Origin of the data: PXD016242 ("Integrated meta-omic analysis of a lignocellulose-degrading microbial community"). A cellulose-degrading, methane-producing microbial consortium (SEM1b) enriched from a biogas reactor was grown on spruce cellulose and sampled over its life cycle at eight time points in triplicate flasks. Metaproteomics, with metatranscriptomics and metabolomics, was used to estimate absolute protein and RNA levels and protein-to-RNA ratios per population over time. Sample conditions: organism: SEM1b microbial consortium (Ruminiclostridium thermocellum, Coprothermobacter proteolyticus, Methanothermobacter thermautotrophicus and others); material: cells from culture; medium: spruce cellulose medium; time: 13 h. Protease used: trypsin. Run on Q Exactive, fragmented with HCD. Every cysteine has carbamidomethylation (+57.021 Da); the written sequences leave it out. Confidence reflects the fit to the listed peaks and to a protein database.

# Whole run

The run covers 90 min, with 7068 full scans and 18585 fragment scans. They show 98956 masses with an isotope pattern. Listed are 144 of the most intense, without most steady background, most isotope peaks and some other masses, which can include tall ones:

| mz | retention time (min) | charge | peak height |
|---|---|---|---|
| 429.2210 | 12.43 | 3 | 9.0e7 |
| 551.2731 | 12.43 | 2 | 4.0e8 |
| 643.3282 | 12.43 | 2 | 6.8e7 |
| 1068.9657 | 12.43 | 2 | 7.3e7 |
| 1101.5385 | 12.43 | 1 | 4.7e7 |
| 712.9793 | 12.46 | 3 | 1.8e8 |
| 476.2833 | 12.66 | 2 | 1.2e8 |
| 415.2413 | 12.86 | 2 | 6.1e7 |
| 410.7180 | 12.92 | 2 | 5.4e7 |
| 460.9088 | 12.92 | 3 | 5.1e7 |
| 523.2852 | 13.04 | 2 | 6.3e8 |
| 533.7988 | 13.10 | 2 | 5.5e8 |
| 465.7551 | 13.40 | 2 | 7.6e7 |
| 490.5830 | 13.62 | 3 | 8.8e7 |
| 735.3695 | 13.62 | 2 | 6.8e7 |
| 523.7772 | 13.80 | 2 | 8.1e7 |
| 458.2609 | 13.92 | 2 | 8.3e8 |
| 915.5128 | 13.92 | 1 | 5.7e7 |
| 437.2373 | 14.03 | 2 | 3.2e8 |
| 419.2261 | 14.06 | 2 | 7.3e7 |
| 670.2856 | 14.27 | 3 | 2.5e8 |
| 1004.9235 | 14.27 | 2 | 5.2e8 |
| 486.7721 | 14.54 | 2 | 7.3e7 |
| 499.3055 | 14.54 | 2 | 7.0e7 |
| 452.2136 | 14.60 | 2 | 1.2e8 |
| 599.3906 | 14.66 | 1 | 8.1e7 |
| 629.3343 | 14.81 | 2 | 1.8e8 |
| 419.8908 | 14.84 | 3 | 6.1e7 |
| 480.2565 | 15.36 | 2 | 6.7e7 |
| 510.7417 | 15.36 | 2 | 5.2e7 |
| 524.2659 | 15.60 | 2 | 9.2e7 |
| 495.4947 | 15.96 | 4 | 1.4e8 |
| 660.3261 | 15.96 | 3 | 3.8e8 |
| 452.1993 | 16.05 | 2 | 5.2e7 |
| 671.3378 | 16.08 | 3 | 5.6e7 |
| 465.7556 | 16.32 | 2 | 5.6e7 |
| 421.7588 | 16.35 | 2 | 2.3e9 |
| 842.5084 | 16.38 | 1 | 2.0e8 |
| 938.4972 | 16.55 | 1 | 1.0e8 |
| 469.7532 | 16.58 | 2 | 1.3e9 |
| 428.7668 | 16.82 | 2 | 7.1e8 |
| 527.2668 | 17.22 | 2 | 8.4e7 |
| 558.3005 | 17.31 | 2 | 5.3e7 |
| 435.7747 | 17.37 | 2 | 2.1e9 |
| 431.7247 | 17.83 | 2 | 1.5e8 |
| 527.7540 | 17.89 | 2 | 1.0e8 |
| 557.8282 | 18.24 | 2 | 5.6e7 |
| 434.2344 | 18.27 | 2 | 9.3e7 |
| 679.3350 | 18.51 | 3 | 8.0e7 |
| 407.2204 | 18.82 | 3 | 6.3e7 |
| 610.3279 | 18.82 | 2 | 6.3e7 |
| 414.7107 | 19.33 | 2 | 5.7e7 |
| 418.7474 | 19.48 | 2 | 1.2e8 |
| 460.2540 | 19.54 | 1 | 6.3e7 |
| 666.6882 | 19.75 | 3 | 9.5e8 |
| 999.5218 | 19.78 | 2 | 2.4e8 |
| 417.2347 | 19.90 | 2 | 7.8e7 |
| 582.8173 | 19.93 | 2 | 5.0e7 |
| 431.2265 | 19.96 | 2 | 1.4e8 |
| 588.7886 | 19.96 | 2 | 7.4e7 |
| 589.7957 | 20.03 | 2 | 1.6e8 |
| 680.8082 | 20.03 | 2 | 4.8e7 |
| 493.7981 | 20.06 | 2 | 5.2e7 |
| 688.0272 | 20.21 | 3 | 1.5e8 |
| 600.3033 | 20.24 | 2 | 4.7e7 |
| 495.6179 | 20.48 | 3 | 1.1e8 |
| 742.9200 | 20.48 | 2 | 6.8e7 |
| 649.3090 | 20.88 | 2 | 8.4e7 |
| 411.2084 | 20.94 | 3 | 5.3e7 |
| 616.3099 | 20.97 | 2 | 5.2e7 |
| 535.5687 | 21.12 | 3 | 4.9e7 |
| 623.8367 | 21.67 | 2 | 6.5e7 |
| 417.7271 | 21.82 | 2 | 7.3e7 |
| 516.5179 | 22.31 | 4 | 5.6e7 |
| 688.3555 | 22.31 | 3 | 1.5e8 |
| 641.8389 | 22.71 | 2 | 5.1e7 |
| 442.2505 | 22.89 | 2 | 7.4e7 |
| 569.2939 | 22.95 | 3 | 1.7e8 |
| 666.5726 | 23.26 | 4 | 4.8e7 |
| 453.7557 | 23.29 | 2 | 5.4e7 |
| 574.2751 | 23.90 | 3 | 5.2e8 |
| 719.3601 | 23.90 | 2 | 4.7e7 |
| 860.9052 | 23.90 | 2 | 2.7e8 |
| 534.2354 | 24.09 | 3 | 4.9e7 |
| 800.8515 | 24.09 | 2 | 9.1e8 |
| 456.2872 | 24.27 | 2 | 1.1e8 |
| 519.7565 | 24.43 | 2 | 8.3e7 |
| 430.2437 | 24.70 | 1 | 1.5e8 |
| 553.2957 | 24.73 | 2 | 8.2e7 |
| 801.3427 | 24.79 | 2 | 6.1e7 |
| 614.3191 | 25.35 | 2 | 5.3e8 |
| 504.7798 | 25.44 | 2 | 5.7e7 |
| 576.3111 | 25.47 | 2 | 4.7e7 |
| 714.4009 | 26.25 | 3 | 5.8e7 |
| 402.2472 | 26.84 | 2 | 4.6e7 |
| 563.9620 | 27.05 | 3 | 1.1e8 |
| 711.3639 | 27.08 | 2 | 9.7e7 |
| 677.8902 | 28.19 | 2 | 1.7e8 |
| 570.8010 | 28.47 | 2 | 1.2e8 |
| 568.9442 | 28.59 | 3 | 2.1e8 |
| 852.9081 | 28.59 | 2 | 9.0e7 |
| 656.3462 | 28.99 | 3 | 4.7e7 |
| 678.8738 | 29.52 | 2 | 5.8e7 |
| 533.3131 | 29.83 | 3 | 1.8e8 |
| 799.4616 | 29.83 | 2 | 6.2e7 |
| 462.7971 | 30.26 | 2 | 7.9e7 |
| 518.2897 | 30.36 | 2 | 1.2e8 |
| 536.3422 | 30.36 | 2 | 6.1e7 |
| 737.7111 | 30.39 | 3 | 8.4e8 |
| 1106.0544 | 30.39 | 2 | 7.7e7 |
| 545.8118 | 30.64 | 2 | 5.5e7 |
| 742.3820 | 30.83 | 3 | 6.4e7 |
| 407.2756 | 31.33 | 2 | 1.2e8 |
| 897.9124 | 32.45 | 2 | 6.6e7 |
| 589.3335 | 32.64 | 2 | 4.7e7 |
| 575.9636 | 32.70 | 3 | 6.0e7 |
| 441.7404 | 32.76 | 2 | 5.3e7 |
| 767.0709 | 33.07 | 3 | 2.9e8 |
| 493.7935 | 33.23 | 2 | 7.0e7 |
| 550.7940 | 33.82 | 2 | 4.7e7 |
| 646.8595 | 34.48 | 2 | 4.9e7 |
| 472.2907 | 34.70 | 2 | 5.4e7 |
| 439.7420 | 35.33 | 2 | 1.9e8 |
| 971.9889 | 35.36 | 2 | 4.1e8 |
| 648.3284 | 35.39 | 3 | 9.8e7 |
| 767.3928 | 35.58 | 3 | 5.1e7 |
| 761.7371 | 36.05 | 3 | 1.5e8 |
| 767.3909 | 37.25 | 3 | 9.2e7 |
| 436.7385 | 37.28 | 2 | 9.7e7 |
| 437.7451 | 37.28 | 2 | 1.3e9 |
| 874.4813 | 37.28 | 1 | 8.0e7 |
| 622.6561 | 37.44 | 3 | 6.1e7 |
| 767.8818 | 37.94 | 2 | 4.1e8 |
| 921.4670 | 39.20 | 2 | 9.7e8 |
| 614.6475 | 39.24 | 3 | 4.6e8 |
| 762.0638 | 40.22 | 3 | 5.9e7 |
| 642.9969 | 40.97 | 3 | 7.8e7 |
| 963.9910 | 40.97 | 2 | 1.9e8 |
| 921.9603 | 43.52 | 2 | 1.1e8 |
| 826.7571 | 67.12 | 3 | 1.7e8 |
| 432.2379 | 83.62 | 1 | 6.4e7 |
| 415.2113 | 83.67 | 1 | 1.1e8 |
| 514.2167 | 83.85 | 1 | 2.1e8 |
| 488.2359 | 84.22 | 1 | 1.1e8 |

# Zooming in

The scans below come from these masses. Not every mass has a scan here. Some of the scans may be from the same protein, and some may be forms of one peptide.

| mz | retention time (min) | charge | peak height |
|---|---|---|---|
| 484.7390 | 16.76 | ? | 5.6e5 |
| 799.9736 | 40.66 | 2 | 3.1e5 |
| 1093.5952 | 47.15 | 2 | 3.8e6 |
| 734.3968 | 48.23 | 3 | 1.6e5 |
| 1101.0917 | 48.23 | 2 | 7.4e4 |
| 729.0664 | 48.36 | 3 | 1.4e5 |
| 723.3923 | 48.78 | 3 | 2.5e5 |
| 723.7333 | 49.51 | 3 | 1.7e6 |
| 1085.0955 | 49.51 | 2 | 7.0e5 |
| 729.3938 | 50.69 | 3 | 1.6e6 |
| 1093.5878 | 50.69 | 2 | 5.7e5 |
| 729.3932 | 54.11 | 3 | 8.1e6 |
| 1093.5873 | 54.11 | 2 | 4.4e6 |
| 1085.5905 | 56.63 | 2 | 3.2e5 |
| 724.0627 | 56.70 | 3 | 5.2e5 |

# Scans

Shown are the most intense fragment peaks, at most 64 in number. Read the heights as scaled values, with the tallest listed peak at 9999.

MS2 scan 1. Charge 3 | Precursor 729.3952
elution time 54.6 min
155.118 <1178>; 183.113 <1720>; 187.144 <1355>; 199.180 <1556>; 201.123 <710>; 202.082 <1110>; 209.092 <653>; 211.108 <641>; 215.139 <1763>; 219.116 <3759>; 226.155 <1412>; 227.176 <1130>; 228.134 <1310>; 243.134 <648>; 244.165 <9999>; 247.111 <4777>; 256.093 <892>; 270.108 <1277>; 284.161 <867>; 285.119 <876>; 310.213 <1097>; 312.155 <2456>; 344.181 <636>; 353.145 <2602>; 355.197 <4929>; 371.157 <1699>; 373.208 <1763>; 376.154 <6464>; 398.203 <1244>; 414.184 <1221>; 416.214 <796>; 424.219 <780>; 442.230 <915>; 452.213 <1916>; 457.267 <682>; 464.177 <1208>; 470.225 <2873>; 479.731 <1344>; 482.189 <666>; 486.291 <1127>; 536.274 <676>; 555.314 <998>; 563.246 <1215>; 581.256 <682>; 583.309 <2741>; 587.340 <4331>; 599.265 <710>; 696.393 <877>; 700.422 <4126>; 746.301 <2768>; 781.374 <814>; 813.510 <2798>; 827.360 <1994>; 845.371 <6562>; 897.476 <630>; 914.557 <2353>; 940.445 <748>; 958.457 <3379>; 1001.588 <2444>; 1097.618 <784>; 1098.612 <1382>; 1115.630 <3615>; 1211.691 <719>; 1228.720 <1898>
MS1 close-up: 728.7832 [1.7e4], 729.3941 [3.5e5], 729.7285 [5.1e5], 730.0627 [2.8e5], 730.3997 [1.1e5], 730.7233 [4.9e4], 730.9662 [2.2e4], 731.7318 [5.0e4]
Peaks accounted for: 244.165 y2 +PK, 373.208 y3 +E, 486.291 y4 +L, 587.340 y5 +T, 700.422 y6 +I, 813.510 y7 +L, 914.557 y8 +T, 1001.588 y9 +S, 1115.630 y10 +N, 1228.720 y11 +L, 247.111 b2 +M[+15.9949]V, 376.154 b3 +E, 746.301 b7, 845.371 b8 +V, 958.457 b9 +I, 226.155 y2-H2O, 355.197 y3-H2O, 1097.618 y10-H2O, 1098.612 y10-NH3, 1211.691 y11-NH3, 183.113 b2-CH4SO, 312.155 b3-CH4SO, 581.256 b6-CH4SO, 781.374 b8-CH4SO, 827.360 b8-H2O, 940.445 b9-H2O, 219.116 a2, 187.144 TL-CO internal, 199.180 IL-CO internal, 201.123 TV internal, 202.082 NS internal, 215.139 TL internal, 227.176 IL internal, 228.134 LN internal, 243.134 LE internal, 270.108 PN[+0.9840]G internal, 344.181 TLE internal, 371.157 PN[+0.9840]GT internal, 416.214 LNST internal, 457.267 ITLE internal, 470.225 PN[+0.9840]GTV internal, 583.309 PN[+0.9840]GTVI internal
Candidates: {"M[+15.9949]VEPN[+0.9840]GTVILNSTLITLEPK": "95%"}
Protein: Ketoisovalerate oxidoreductase subunit VorA (VOR) (2-oxoisovalerate oxidoreductase alpha chain) (2-oxoisovalerateferredoxin reductase subunit alpha) (COPRO5265_0787, B5Y8N7, Coprothermobacter proteolyticus)

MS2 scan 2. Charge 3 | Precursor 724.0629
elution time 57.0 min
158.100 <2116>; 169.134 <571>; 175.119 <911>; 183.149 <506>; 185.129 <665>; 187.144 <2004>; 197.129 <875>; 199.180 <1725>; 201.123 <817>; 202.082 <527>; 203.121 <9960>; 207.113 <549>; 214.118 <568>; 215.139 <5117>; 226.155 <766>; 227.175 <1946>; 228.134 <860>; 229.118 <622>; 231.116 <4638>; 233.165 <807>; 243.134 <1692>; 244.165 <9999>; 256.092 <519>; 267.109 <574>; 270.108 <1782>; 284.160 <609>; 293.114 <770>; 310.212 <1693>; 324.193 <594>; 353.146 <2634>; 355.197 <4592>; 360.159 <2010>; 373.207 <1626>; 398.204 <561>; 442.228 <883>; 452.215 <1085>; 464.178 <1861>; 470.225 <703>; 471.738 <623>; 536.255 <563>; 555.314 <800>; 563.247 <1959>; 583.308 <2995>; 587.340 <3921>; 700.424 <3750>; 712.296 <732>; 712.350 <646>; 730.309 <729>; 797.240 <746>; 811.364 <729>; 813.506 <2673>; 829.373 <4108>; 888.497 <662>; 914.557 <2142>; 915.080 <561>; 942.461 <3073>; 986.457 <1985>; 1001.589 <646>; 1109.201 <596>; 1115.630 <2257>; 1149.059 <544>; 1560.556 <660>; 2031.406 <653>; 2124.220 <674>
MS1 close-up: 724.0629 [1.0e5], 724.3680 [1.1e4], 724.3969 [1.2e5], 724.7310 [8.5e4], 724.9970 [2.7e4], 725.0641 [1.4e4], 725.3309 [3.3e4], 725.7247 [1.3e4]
Relative to scan 1, the neutral mass is about 16.00 Da lighter. Shared peaks include that scan's y2, y3, y5, y6, y7, y8, y9 and y10. Moved by the same mass: that scan's b2 to 231.116, b3 to 360.159, b7 to 730.309, b8 to 829.373, b9 to 942.461.
Peaks accounted for: 244.165 y2 +PK, 373.207 y3 +E, 587.340 y5 +TL, 700.424 y6 +I, 813.506 y7 +L, 914.557 y8 +T, 1001.589 y9 +S, 1115.630 y10 +N, 231.116 b2 +MV, 360.159 b3 +E, 730.309 b7, 829.373 b8 +V, 942.461 b9 +I, 226.155 y2-H2O, 355.197 y3-H2O, 712.296 b7-H2O, 811.364 b8-H2O, 203.121 a2, 187.144 TL-CO internal, 197.129 TL-H2O internal, 199.180 IL-CO internal, 201.123 TV internal, 202.082 NS internal, 215.139 TL internal, 227.175 IL internal, 228.134 LN internal, 229.118 VE internal, 243.134 LE internal, 270.108 PN[+0.9840]G internal, 470.225 PN[+0.9840]GTV internal, 583.308 PN[+0.9840]GTVI internal
Candidates: {"MVEPN[+0.9840]GTVILNSTLITLEPK": "95%"}
Protein: Ketoisovalerate oxidoreductase subunit VorA (VOR) (2-oxoisovalerate oxidoreductase alpha chain) (2-oxoisovalerateferredoxin reductase subunit alpha) (COPRO5265_0787, B5Y8N7, Coprothermobacter proteolyticus)

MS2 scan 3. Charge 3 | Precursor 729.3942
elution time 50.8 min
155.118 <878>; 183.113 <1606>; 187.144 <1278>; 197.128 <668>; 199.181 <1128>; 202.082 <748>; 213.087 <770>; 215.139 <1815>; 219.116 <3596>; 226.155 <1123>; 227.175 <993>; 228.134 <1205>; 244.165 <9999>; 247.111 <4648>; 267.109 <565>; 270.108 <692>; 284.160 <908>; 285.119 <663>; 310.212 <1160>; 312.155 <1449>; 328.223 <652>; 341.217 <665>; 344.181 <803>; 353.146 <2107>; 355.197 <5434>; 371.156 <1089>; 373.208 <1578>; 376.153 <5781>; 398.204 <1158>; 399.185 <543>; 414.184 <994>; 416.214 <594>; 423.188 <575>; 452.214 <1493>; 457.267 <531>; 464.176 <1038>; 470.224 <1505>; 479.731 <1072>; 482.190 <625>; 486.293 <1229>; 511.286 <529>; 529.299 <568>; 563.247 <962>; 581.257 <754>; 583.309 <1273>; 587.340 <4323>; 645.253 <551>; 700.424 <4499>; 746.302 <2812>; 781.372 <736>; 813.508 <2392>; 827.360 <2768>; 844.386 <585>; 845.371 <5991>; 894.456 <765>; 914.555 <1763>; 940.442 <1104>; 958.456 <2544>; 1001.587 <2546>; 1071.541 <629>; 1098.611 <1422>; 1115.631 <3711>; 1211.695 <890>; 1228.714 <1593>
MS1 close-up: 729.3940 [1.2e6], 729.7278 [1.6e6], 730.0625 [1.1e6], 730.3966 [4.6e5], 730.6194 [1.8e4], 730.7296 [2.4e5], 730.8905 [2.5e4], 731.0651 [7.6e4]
The same precursor as scan 1, but 4 min earlier. Recurring here: scan 1's y4, y5, y6, y7, y8, y9, y10 and y11.
Peaks accounted for: 244.165 y2 +PK, 373.208 y3 +E, 486.293 y4 +L, 587.340 y5 +T, 700.424 y6 +I, 813.508 y7 +L, 914.555 y8 +T, 1001.587 y9 +S, 1115.631 y10 +N, 1228.714 y11 +L, 247.111 b2 +M[+15.9949]V, 376.153 b3 +E, 645.253 b6 +PN[+0.9840]G, 746.302 b7 +T, 845.371 b8 +V, 958.456 b9 +I, 1071.541 b10 +L, 226.155 y2-H2O, 355.197 y3-H2O, 1098.611 y10-NH3, 1211.695 y11-NH3, 183.113 b2-CH4SO, 312.155 b3-CH4SO, 581.257 b6-CH4SO, 781.372 b8-CH4SO, 827.360 b8-H2O, 894.456 b9-CH4SO, 940.442 b9-H2O, 219.116 a2, 187.144 TL-CO internal, 197.128 TL-H2O internal, 199.181 IL-CO internal, 202.082 NS internal, 213.087 PN[+0.9840] internal, 215.139 TL internal, 227.175 IL internal, 228.134 LN internal, 270.108 PN[+0.9840]G internal, 310.212 TLI-H2O internal, 328.223 TLI internal, 341.217 ILN internal, 344.181 TLE internal, 371.156 PN[+0.9840]GT internal, 416.214 LNST internal, 457.267 ITLE internal, 470.224 PN[+0.9840]GTV internal, 583.309 PN[+0.9840]GTVI internal
Candidates: {"M[+15.9949]VEPN[+0.9840]GTVILNSTLITLEPK": "95%"}
Protein: Ketoisovalerate oxidoreductase subunit VorA (VOR) (2-oxoisovalerate oxidoreductase alpha chain) (2-oxoisovalerateferredoxin reductase subunit alpha) (COPRO5265_0787, B5Y8N7, Coprothermobacter proteolyticus)

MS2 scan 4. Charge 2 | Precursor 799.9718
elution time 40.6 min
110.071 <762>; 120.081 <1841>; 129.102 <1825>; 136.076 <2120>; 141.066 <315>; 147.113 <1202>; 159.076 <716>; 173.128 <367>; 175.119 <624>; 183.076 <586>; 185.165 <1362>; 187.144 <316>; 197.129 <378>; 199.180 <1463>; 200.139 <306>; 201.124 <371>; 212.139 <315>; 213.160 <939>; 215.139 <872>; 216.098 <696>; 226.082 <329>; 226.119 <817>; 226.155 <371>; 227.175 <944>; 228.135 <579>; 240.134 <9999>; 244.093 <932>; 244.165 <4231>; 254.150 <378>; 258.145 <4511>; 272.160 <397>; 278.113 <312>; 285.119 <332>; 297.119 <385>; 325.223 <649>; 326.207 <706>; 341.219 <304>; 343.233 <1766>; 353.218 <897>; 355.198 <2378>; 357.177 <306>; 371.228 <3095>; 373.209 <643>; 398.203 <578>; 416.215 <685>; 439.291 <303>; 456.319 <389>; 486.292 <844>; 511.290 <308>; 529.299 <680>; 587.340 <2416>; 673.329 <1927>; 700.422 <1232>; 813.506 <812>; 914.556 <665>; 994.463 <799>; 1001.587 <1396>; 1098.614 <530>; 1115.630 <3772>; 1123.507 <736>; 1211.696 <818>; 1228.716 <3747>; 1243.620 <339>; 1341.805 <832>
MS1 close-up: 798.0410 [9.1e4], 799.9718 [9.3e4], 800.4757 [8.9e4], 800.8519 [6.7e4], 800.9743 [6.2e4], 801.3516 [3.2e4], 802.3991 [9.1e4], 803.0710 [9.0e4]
Against scan 2, this peptide measures about 571.24 Da lighter. Shared peaks include that scan's y2, y3, y5, y6, y7, y8, y9 and y10. Shifted by that mass: scan 2's b7 to 159.076 (b2 here), b9 to 371.228 (b4 here).
Peaks accounted for: 147.113 y1 +K, 244.165 y2 +P, 373.209 y3 +E, 486.292 y4 +L, 587.340 y5 +T, 700.422 y6 +I, 813.506 y7 +L, 914.556 y8 +T, 1001.587 y9 +S, 1115.630 y10 +N, 1228.716 y11 +L, 1341.805 y12 +I, 159.076 b2 +GT, 258.145 b3 +V, 371.228 b4 +I, 129.102 y1-H2O, 226.155 y2-H2O, 355.198 y3-H2O, 1098.614 y10-NH3, 1211.696 y11-NH3, 141.066 b2-H2O, 240.134 b3-H2O, 353.218 b4-H2O, 343.233 a4, 173.128 TV-CO internal, 185.165 VI-CO internal, 187.144 TL-CO internal, 197.129 TL-H2O internal, 199.180 IL-CO internal, 200.139 LN-CO internal, 201.124 TV internal, 213.160 VI internal, 215.139 TL internal, 227.175 IL internal, 228.135 LN internal, 341.219 ILN internal, 416.215 LNST internal
Candidates: {"GTVILNSTLITLEPK": "99%"}
Protein: Ketoisovalerate oxidoreductase subunit VorA (VOR) (2-oxoisovalerate oxidoreductase alpha chain) (2-oxoisovalerateferredoxin reductase subunit alpha) (COPRO5265_0787, B5Y8N7, Coprothermobacter proteolyticus)

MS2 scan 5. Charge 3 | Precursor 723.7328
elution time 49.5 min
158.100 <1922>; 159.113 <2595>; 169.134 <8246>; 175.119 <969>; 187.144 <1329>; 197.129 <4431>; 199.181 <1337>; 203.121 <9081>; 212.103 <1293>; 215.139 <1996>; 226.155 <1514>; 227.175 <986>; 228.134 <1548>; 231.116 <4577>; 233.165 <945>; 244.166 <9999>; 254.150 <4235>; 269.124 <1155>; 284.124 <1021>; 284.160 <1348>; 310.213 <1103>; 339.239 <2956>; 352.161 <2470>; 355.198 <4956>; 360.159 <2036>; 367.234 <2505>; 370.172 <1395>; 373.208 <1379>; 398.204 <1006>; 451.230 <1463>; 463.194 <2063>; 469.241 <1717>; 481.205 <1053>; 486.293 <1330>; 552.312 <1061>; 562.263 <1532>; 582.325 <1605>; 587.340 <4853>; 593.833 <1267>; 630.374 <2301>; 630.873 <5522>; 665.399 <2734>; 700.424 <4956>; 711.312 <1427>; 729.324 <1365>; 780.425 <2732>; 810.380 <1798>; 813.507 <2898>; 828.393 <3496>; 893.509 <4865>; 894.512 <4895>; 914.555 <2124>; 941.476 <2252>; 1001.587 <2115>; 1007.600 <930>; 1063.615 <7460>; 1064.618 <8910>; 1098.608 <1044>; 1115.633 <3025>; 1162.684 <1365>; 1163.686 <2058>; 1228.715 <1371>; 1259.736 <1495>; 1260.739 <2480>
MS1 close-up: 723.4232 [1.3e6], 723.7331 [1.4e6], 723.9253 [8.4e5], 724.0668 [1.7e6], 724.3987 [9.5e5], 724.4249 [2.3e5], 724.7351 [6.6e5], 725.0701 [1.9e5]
Compared with scan 2, this peptide measures about 0.99 Da lighter. Shared peaks include scan 2's y2, y3, y5, y6, y7, y8, y9 and y10. Moved by the same mass: scan 2's b7 to 729.324, b8 to 828.393, b9 to 941.476.
Peaks accounted for: 244.166 y2 +PK, 373.208 y3 +E, 486.293 y4 +L, 587.340 y5 +T, 700.424 y6 +I, 813.507 y7 +L, 914.555 y8 +T, 1001.587 y9 +S, 1115.633 y10 +N, 1228.715 y11 +L, 231.116 b2 +MV, 360.159 b3 +E, 729.324 b7, 828.393 b8 +V, 941.476 b9 +I, 226.155 y2-H2O, 355.198 y3-H2O, 1098.608 y10-NH3, 711.312 b7-H2O, 810.380 b8-H2O, 203.121 a2, 269.124 PNG internal, 370.172 PNGT internal, 469.241 PNGTV internal, 582.325 PNGTVI internal
Candidates: {"MVEPNGTVILNSTLITLEPK": "99%"}
Protein: Ketoisovalerate oxidoreductase subunit VorA (VOR) (2-oxoisovalerate oxidoreductase alpha chain) (2-oxoisovalerateferredoxin reductase subunit alpha) (COPRO5265_0787, B5Y8N7, Coprothermobacter proteolyticus)
Probably co-isolated: SVPVGILDITLYR, 2+, precursor 723.42. Ions: 175.119 y1, 284.160 b3, 552.312 y4, 665.399 y5, 780.425 y6, 893.509 y7, 1063.615 y9, 1162.684 y10, 1259.736 y11

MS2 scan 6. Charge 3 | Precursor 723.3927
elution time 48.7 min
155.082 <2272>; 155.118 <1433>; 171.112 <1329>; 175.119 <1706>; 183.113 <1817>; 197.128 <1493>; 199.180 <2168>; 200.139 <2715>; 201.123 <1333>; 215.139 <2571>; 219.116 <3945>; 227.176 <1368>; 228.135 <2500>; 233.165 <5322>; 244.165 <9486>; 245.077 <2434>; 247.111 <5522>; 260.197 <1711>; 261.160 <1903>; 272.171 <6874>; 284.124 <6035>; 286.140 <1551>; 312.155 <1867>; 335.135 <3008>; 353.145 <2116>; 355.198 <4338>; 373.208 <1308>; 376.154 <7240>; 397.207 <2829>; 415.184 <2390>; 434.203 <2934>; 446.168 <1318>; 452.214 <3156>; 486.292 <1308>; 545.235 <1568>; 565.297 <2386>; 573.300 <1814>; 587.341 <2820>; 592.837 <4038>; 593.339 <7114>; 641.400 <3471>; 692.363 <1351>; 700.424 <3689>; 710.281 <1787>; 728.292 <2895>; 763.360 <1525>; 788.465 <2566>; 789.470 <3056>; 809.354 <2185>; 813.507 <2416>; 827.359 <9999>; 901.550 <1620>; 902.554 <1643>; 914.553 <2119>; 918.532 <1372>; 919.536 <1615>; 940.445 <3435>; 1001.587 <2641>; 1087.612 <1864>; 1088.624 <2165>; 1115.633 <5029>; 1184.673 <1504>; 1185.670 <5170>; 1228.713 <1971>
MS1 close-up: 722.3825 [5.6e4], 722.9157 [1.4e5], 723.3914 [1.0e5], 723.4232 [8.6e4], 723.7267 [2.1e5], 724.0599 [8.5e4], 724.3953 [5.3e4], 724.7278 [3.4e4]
Compared with scan 5, the neutral mass is about 1.02 Da lighter. The peaks in common include scan 5's y4, y5, y6, y7, y8, y9, y10 and y11. Shifted by that mass: that scan's b7 to 728.292, b8 to 827.359, b9 to 940.445.
Peaks accounted for: 244.165 y2 +PK, 373.208 y3 +E, 486.292 y4 +L, 587.341 y5 +T, 700.424 y6 +I, 813.507 y7 +L, 914.553 y8 +T, 1001.587 y9 +S, 1115.633 y10 +N, 1228.713 y11 +L, 247.111 b2 +M[+15.9949]V, 376.154 b3 +E, 728.292 b7, 827.359 b8 +V, 940.445 b9 +I, 355.198 y3-H2O, 183.113 b2-CH4SO, 312.155 b3-CH4SO, 710.281 b7-H2O, 763.360 b8-CH4SO, 809.354 b8-H2O, 219.116 a2, 353.145 PN[-17.0265]GT internal, 452.214 PN[-17.0265]GTV internal, 565.297 PN[-17.0265]GTVI internal
Candidates: {"M[+15.9949]VEPN[-17.0265]GTVILNSTLITLEPK": "70%"}
Protein: Ketoisovalerate oxidoreductase subunit VorA (VOR) (2-oxoisovalerate oxidoreductase alpha chain) (2-oxoisovalerateferredoxin reductase subunit alpha) (COPRO5265_0787, B5Y8N7, Coprothermobacter proteolyticus), if the peptide is right

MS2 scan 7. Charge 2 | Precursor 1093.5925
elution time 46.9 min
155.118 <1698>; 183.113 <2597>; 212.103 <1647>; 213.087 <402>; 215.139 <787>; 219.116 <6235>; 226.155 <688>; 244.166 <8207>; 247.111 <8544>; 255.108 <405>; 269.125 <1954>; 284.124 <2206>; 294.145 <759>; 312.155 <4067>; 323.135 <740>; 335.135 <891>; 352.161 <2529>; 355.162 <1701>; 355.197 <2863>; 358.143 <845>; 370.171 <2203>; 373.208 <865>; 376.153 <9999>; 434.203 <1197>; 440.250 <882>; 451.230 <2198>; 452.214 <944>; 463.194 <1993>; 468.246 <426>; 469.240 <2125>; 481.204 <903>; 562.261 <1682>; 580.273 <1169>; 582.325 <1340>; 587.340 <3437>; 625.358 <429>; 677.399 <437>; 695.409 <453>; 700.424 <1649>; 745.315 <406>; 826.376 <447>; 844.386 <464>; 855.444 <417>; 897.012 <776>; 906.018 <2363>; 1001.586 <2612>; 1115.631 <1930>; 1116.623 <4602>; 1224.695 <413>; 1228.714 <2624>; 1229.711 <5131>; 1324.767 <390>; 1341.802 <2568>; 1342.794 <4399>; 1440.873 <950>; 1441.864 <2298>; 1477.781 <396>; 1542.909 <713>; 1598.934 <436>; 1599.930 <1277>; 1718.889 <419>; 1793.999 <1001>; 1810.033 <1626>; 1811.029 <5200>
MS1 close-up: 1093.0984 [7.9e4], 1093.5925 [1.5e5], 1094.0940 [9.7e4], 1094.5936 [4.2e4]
Same neutral mass as scan 1, in a different charge state, but 8 min earlier. A modification may sit on another residue here, which would move the fragments between the two sites. Recurring here: scan 1's b2, b3, y2, y3, y5, y6 and y9.
Peaks accounted for: 244.166 y2 +PK, 373.208 y3 +E, 587.340 y5 +TL, 700.424 y6 +I, 1001.586 y9 +STL, 1116.623 y10 +N[+0.9840], 1229.711 y11 +L, 1342.794 y12 +I, 1441.864 y13 +V, 1542.909 y14 +T, 1599.930 y15 +G, 1811.029 y17 +PN, 906.018 y17++, 247.111 b2 +M[+15.9949]V, 376.153 b3 +E, 745.315 b7, 844.386 b8 +V, 226.155 y2-H2O, 355.197 y3-H2O, 1324.767 y12-H2O, 1793.999 y17-NH3, 897.012 y17-H2O++, 183.113 b2-CH4SO, 312.155 b3-CH4SO, 358.143 b3-H2O, 580.273 b6-CH4SO, 826.376 b8-H2O, 219.116 a2, 212.103 PN internal, 215.139 TL internal, 269.125 PNG internal, 370.171 PNGT internal, 469.240 PNGTV internal, 582.325 PNGTVI internal
Candidates: {"M[+15.9949]VEPNGTVILN[+0.9840]STLITLEPK": "95%"}
Protein: Ketoisovalerate oxidoreductase subunit VorA (VOR) (2-oxoisovalerate oxidoreductase alpha chain) (2-oxoisovalerateferredoxin reductase subunit alpha) (COPRO5265_0787, B5Y8N7, Coprothermobacter proteolyticus)

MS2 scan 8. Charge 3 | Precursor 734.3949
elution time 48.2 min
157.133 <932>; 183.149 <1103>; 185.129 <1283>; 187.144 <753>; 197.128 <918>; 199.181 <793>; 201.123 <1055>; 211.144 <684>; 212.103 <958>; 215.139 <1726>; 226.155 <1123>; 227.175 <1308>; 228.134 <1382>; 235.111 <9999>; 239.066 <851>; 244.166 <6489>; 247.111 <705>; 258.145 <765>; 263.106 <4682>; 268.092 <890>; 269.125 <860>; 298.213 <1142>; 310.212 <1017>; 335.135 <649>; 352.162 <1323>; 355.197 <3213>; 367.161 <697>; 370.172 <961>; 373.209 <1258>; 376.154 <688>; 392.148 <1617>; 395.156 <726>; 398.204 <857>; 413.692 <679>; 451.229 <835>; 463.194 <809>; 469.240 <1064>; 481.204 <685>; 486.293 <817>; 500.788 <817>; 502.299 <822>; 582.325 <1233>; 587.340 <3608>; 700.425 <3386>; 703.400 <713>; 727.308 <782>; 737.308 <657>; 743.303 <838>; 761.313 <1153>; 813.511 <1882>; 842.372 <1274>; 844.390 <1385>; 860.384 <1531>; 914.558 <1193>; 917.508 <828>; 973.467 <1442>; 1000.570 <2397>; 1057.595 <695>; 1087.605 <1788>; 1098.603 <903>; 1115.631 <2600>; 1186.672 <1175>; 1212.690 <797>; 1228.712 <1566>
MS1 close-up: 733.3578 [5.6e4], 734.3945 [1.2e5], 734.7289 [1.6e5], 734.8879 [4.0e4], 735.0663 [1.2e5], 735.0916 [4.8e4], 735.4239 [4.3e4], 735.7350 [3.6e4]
Compared with scan 5, this peptide measures about 31.99 Da heavier. Shared peaks include scan 5's y3, y4, y5, y6, y7, y8, y10 and y11. Shifted by that mass: scan 5's b2 to 263.106, b3 to 392.148, b7 to 761.313, b8 to 860.384, b9 to 973.467.
Peaks accounted for: 244.166 y2 +PK, 373.209 y3 +E, 486.293 y4 +L, 587.340 y5 +T, 700.425 y6 +I, 813.511 y7 +L, 914.558 y8 +T, 1115.631 y10 +NS, 1228.712 y11 +L, 263.106 b2 +M[+31.9898]V, 392.148 b3 +E, 761.313 b7, 860.384 b8 +V, 973.467 b9 +I, 226.155 y2-H2O, 355.197 y3-H2O, 1098.603 y10-NH3, 743.303 b7-H2O, 842.372 b8-H2O, 235.111 a2, 187.144 TL-CO internal, 197.128 TL-H2O internal, 199.181 IL-CO internal, 201.123 TV internal, 212.103 PN internal, 215.139 TL internal, 227.175 IL internal, 228.134 LN internal, 258.145 GTV internal, 269.125 PNG internal, 370.172 PNGT internal, 469.240 PNGTV internal, 582.325 PNGTVI internal
Candidates: {"M[+31.9898]VEPNGTVILNSTLITLEPK": "85%"}
Protein: Ketoisovalerate oxidoreductase subunit VorA (VOR) (2-oxoisovalerate oxidoreductase alpha chain) (2-oxoisovalerateferredoxin reductase subunit alpha) (COPRO5265_0787, B5Y8N7, Coprothermobacter proteolyticus)

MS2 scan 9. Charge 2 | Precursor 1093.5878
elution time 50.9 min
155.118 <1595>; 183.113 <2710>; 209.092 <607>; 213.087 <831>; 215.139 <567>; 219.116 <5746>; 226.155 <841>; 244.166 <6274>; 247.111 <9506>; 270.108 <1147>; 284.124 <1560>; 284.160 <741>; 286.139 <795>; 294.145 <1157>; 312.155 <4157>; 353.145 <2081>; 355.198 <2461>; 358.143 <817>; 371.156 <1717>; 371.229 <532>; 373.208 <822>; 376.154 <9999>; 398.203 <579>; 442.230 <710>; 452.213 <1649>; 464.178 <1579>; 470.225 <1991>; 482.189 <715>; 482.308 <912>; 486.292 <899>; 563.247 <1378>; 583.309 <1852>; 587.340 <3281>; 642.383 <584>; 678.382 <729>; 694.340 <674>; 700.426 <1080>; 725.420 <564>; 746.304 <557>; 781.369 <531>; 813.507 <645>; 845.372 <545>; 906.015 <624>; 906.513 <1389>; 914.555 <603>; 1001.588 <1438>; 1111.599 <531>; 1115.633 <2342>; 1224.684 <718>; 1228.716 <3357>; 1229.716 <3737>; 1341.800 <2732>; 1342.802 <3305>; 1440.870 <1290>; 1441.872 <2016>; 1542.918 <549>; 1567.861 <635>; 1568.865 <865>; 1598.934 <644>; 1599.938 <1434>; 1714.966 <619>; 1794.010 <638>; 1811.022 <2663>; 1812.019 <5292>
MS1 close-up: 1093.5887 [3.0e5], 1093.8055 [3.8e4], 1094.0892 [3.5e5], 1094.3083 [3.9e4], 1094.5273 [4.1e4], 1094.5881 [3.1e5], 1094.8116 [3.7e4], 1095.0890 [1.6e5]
The same neutral mass as scan 3, in a different charge state and at about the same time. Recurring here: scan 3's y4, y5, y6, y7, y8, y9, y10 and y11.
Peaks accounted for: 244.166 y2 +PK, 373.208 y3 +E, 486.292 y4 +L, 587.340 y5 +T, 700.426 y6 +I, 813.507 y7 +L, 914.555 y8 +T, 1001.588 y9 +S, 1115.633 y10 +N, 1228.716 y11 +L, 1341.800 y12 +I, 1440.870 y13 +V, 1598.934 y15 +GT, 1811.022 y17 +PN[+0.9840], 906.015 y17++, 247.111 b2 +M[+15.9949]V, 376.154 b3 +E, 746.304 b7, 845.372 b8 +V, 226.155 y2-H2O, 355.198 y3-H2O, 183.113 b2-CH4SO, 312.155 b3-CH4SO, 358.143 b3-H2O, 781.369 b8-CH4SO, 219.116 a2, 213.087 PN[+0.9840] internal, 215.139 TL internal, 270.108 PN[+0.9840]G internal, 371.156 PN[+0.9840]GT internal, 371.229 GTVI internal, 470.225 PN[+0.9840]GTV internal, 583.309 PN[+0.9840]GTVI internal, 1229.716 y11 isotope, 1342.802 y12 isotope, 1441.872 y13 isotope, 1812.019 y17 isotope
Candidates: {"M[+15.9949]VEPN[+0.9840]GTVILNSTLITLEPK": "90%"}
Protein: Ketoisovalerate oxidoreductase subunit VorA (VOR) (2-oxoisovalerate oxidoreductase alpha chain) (2-oxoisovalerateferredoxin reductase subunit alpha) (COPRO5265_0787, B5Y8N7, Coprothermobacter proteolyticus)

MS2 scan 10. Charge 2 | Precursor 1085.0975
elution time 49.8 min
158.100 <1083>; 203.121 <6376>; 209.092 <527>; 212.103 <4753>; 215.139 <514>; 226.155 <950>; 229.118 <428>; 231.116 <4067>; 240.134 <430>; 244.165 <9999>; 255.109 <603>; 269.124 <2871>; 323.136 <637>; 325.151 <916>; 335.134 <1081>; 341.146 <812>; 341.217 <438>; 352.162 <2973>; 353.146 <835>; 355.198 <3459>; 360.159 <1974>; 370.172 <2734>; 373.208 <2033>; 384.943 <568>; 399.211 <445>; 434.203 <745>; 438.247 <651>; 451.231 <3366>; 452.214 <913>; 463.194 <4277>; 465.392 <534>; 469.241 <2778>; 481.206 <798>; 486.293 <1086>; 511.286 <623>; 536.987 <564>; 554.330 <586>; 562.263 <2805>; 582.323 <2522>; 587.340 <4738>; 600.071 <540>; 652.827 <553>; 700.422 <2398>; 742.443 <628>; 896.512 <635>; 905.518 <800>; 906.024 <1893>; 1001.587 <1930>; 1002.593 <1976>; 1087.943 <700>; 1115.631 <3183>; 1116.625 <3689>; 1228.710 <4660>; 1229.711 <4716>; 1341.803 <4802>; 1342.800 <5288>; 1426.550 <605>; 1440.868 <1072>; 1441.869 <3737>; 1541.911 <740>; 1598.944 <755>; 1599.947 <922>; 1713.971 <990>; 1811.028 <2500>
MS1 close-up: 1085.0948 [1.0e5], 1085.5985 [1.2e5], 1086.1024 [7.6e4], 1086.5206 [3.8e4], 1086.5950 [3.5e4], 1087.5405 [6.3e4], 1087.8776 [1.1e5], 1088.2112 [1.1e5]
The same neutral mass as scan 5, in a different charge state and at about the same time. Shared peaks include scan 5's y2, y3, y4, y5, y6, y9, y10 and y11.
Peaks accounted for: 244.165 y2 +PK, 373.208 y3 +E, 486.293 y4 +L, 587.340 y5 +T, 700.422 y6 +I, 1001.587 y9 +STL, 1115.631 y10 +N, 1228.710 y11 +L, 1341.803 y12 +I, 1440.868 y13 +V, 1541.911 y14 +T, 1598.944 y15 +G, 905.518 y17++ +PN, 231.116 b2 +MV, 360.159 b3 +E, 226.155 y2-H2O, 355.198 y3-H2O, 896.512 y17-H2O++, 203.121 a2, 212.103 PN internal, 215.139 TL internal, 229.118 VE internal, 269.124 PNG internal, 323.136 EPN-H2O internal, 341.146 EPN internal, 341.217 ILN internal, 370.172 PNGT internal, 469.241 PNGTV internal, 582.323 PNGTVI internal, 1002.593 y9 isotope, 1116.625 y10 isotope, 1229.711 y11 isotope, 1342.800 y12 isotope, 1599.947 y15 isotope
Candidates: {"MVEPNGTVILNSTLITLEPK": "99%"}
Protein: Ketoisovalerate oxidoreductase subunit VorA (VOR) (2-oxoisovalerate oxidoreductase alpha chain) (2-oxoisovalerateferredoxin reductase subunit alpha) (COPRO5265_0787, B5Y8N7, Coprothermobacter proteolyticus)

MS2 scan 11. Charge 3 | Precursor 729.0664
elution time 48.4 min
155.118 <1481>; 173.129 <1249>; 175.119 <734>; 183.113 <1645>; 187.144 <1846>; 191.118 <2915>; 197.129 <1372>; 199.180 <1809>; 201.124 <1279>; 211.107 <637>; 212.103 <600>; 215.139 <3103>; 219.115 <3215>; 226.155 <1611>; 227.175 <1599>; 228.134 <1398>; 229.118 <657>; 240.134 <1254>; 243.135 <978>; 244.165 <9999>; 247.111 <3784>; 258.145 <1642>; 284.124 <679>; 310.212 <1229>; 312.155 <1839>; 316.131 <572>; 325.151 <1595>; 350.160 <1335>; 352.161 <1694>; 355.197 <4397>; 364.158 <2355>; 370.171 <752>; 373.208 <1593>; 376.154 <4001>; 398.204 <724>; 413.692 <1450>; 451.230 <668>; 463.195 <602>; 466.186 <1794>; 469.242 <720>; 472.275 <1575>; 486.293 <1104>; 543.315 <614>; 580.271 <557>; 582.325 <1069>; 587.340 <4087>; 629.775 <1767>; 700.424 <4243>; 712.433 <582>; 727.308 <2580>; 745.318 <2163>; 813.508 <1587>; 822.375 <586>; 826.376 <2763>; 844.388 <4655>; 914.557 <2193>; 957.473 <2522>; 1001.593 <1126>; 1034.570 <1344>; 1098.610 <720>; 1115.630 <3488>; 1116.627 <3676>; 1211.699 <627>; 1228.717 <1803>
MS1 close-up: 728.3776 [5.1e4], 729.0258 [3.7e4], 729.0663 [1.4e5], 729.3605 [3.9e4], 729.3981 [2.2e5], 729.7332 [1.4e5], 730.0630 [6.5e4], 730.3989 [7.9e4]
Against scan 3, this peptide measures about 0.98 Da lighter. Recurring here: scan 3's y4, y5, y6, y7, y8, y9, y10 and y11. Shifted by that mass: that scan's b7 to 745.318, b8 to 844.388, b9 to 957.473.
Peaks accounted for: 244.165 y2 +PK, 373.208 y3 +E, 486.293 y4 +L, 587.340 y5 +T, 700.424 y6 +I, 813.508 y7 +L, 914.557 y8 +T, 1001.593 y9 +S, 1115.630 y10 +N, 1228.717 y11 +L, 247.111 b2 +M[+15.9949]V, 376.154 b3 +E, 745.318 b7, 844.388 b8 +V, 957.473 b9 +I, 226.155 y2-H2O, 355.197 y3-H2O, 1098.610 y10-NH3, 1211.699 y11-NH3, 183.113 b2-CH4SO, 312.155 b3-CH4SO, 580.271 b6-CH4SO, 727.308 b7-H2O, 826.376 b8-H2O, 219.115 a2, 173.129 TV-CO internal, 187.144 TL-CO internal, 197.129 TL-H2O internal, 199.180 IL-CO internal, 201.124 TV internal, 211.107 VE-H2O internal, 212.103 PN internal, 215.139 TL internal, 227.175 IL internal, 228.134 LN internal, 229.118 VE internal, 240.134 GTV-H2O internal, 243.135 LE internal, 258.145 GTV internal, 370.171 PNGT internal, 469.242 PNGTV internal, 582.325 PNGTVI internal, 1116.627 y10 isotope
Candidates: {"M[+15.9949]VEPNGTVILNSTLITLEPK": "99%"}
Protein: Ketoisovalerate oxidoreductase subunit VorA (VOR) (2-oxoisovalerate oxidoreductase alpha chain) (2-oxoisovalerateferredoxin reductase subunit alpha) (COPRO5265_0787, B5Y8N7, Coprothermobacter proteolyticus)

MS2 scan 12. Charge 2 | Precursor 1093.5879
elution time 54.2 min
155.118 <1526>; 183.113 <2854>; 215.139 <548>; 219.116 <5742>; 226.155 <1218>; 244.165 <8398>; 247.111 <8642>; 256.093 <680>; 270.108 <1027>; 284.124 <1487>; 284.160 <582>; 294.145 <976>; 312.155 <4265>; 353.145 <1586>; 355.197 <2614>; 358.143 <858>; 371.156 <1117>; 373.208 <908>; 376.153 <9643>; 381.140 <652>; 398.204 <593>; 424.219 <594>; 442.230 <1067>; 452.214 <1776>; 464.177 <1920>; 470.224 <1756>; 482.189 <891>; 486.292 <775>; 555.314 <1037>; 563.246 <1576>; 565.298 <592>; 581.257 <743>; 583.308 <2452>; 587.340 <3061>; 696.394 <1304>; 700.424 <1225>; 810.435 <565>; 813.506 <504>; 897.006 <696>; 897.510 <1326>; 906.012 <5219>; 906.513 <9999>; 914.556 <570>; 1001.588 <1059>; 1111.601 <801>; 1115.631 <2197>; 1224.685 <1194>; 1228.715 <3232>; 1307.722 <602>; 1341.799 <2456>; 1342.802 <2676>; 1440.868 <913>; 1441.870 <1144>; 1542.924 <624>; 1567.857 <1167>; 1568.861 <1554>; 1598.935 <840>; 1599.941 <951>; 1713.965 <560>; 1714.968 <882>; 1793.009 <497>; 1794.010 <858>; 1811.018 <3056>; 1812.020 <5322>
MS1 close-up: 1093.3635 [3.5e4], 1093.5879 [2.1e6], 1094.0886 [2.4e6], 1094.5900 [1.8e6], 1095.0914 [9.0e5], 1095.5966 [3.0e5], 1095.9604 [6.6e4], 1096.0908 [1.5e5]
The same precursor as scan 9, but 3 min later. Shared peaks include scan 9's y9, y10, y11, y12, y13, y15, y17 and y17++.
Peaks accounted for: 244.165 y2 +PK, 373.208 y3 +E, 486.292 y4 +L, 587.340 y5 +T, 700.424 y6 +I, 813.506 y7 +L, 914.556 y8 +T, 1001.588 y9 +S, 1115.631 y10 +N, 1228.715 y11 +L, 1341.799 y12 +I, 1440.868 y13 +V, 1598.935 y15 +GT, 1713.965 y16 +N[+0.9840], 1811.018 y17 +P, 906.012 y17++, 247.111 b2 +M[+15.9949]V, 376.153 b3 +E, 226.155 y2-H2O, 355.197 y3-H2O, 1793.009 y17-H2O, 897.006 y17-H2O++, 183.113 b2-CH4SO, 312.155 b3-CH4SO, 358.143 b3-H2O, 581.257 b6-CH4SO, 219.116 a2, 215.139 TL internal, 270.108 PN[+0.9840]G internal, 371.156 PN[+0.9840]GT internal, 470.224 PN[+0.9840]GTV internal, 583.308 PN[+0.9840]GTVI internal, 897.510 y17-H2O++ isotope, 906.513 y17++ isotope, 1342.802 y12 isotope, 1441.870 y13 isotope, 1599.941 y15 isotope, 1714.968 y16 isotope, 1794.010 y17-H2O isotope, 1812.020 y17 isotope
Candidates: {"M[+15.9949]VEPN[+0.9840]GTVILNSTLITLEPK": "98%"}
Protein: Ketoisovalerate oxidoreductase subunit VorA (VOR) (2-oxoisovalerate oxidoreductase alpha chain) (2-oxoisovalerateferredoxin reductase subunit alpha) (COPRO5265_0787, B5Y8N7, Coprothermobacter proteolyticus)

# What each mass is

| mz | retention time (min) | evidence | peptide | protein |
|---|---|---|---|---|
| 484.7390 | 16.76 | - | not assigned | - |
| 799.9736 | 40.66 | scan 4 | GTVILNSTLITLEPK | Ketoisovalerate oxidoreductase subunit VorA (VOR) (2-oxoisovalerate oxidoreductase alpha chain) (2-oxoisovalerateferredoxin reductase subunit alpha) (B5Y8N7) |
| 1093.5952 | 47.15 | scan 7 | M[+15.9949]VEPNGTVILN[+0.9840]STLITLEPK | Ketoisovalerate oxidoreductase subunit VorA (VOR) (2-oxoisovalerate oxidoreductase alpha chain) (2-oxoisovalerateferredoxin reductase subunit alpha) (B5Y8N7) |
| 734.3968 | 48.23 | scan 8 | M[+31.9898]VEPNGTVILNSTLITLEPK | Ketoisovalerate oxidoreductase subunit VorA (VOR) (2-oxoisovalerate oxidoreductase alpha chain) (2-oxoisovalerateferredoxin reductase subunit alpha) (B5Y8N7) |
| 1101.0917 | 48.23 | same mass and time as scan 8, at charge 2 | M[+31.9898]VEPNGTVILNSTLITLEPK | Ketoisovalerate oxidoreductase subunit VorA (VOR) (2-oxoisovalerate oxidoreductase alpha chain) (2-oxoisovalerateferredoxin reductase subunit alpha) (B5Y8N7) |
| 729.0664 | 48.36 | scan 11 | M[+15.9949]VEPNGTVILNSTLITLEPK | Ketoisovalerate oxidoreductase subunit VorA (VOR) (2-oxoisovalerate oxidoreductase alpha chain) (2-oxoisovalerateferredoxin reductase subunit alpha) (B5Y8N7) |
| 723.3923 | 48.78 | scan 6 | M[+15.9949]VEPN[-17.0265]GTVILNSTLITLEPK (uncertain) | Ketoisovalerate oxidoreductase subunit VorA (VOR) (2-oxoisovalerate oxidoreductase alpha chain) (2-oxoisovalerateferredoxin reductase subunit alpha) (B5Y8N7), if the peptide is right |
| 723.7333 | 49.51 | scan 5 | MVEPNGTVILNSTLITLEPK | Ketoisovalerate oxidoreductase subunit VorA (VOR) (2-oxoisovalerate oxidoreductase alpha chain) (2-oxoisovalerateferredoxin reductase subunit alpha) (B5Y8N7) |
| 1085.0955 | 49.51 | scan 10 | MVEPNGTVILNSTLITLEPK | Ketoisovalerate oxidoreductase subunit VorA (VOR) (2-oxoisovalerate oxidoreductase alpha chain) (2-oxoisovalerateferredoxin reductase subunit alpha) (B5Y8N7) |
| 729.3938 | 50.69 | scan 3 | M[+15.9949]VEPN[+0.9840]GTVILNSTLITLEPK | Ketoisovalerate oxidoreductase subunit VorA (VOR) (2-oxoisovalerate oxidoreductase alpha chain) (2-oxoisovalerateferredoxin reductase subunit alpha) (B5Y8N7) |
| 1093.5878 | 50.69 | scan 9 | M[+15.9949]VEPN[+0.9840]GTVILNSTLITLEPK | Ketoisovalerate oxidoreductase subunit VorA (VOR) (2-oxoisovalerate oxidoreductase alpha chain) (2-oxoisovalerateferredoxin reductase subunit alpha) (B5Y8N7) |
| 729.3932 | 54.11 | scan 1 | M[+15.9949]VEPN[+0.9840]GTVILNSTLITLEPK | Ketoisovalerate oxidoreductase subunit VorA (VOR) (2-oxoisovalerate oxidoreductase alpha chain) (2-oxoisovalerateferredoxin reductase subunit alpha) (B5Y8N7) |
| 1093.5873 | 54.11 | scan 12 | M[+15.9949]VEPN[+0.9840]GTVILNSTLITLEPK | Ketoisovalerate oxidoreductase subunit VorA (VOR) (2-oxoisovalerate oxidoreductase alpha chain) (2-oxoisovalerateferredoxin reductase subunit alpha) (B5Y8N7) |
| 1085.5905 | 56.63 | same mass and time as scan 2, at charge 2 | MVEPN[+0.9840]GTVILNSTLITLEPK | Ketoisovalerate oxidoreductase subunit VorA (VOR) (2-oxoisovalerate oxidoreductase alpha chain) (2-oxoisovalerateferredoxin reductase subunit alpha) (B5Y8N7) |
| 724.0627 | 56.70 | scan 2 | MVEPN[+0.9840]GTVILNSTLITLEPK | Ketoisovalerate oxidoreductase subunit VorA (VOR) (2-oxoisovalerate oxidoreductase alpha chain) (2-oxoisovalerateferredoxin reductase subunit alpha) (B5Y8N7) |

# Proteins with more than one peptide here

- Scans 1, 2, 3, 4, 5, 7, 8, 9, 10, 11 and 12: 2 peptides of Ketoisovalerate oxidoreductase subunit VorA (VOR) (2-oxoisovalerate oxidoreductase alpha chain) (2-oxoisovalerateferredoxin reductase subunit alpha) (COPRO5265_0787, B5Y8N7, Coprothermobacter proteolyticus). These scans cover residues 84-103 of its 182 residues. Scan 6 may belong here too.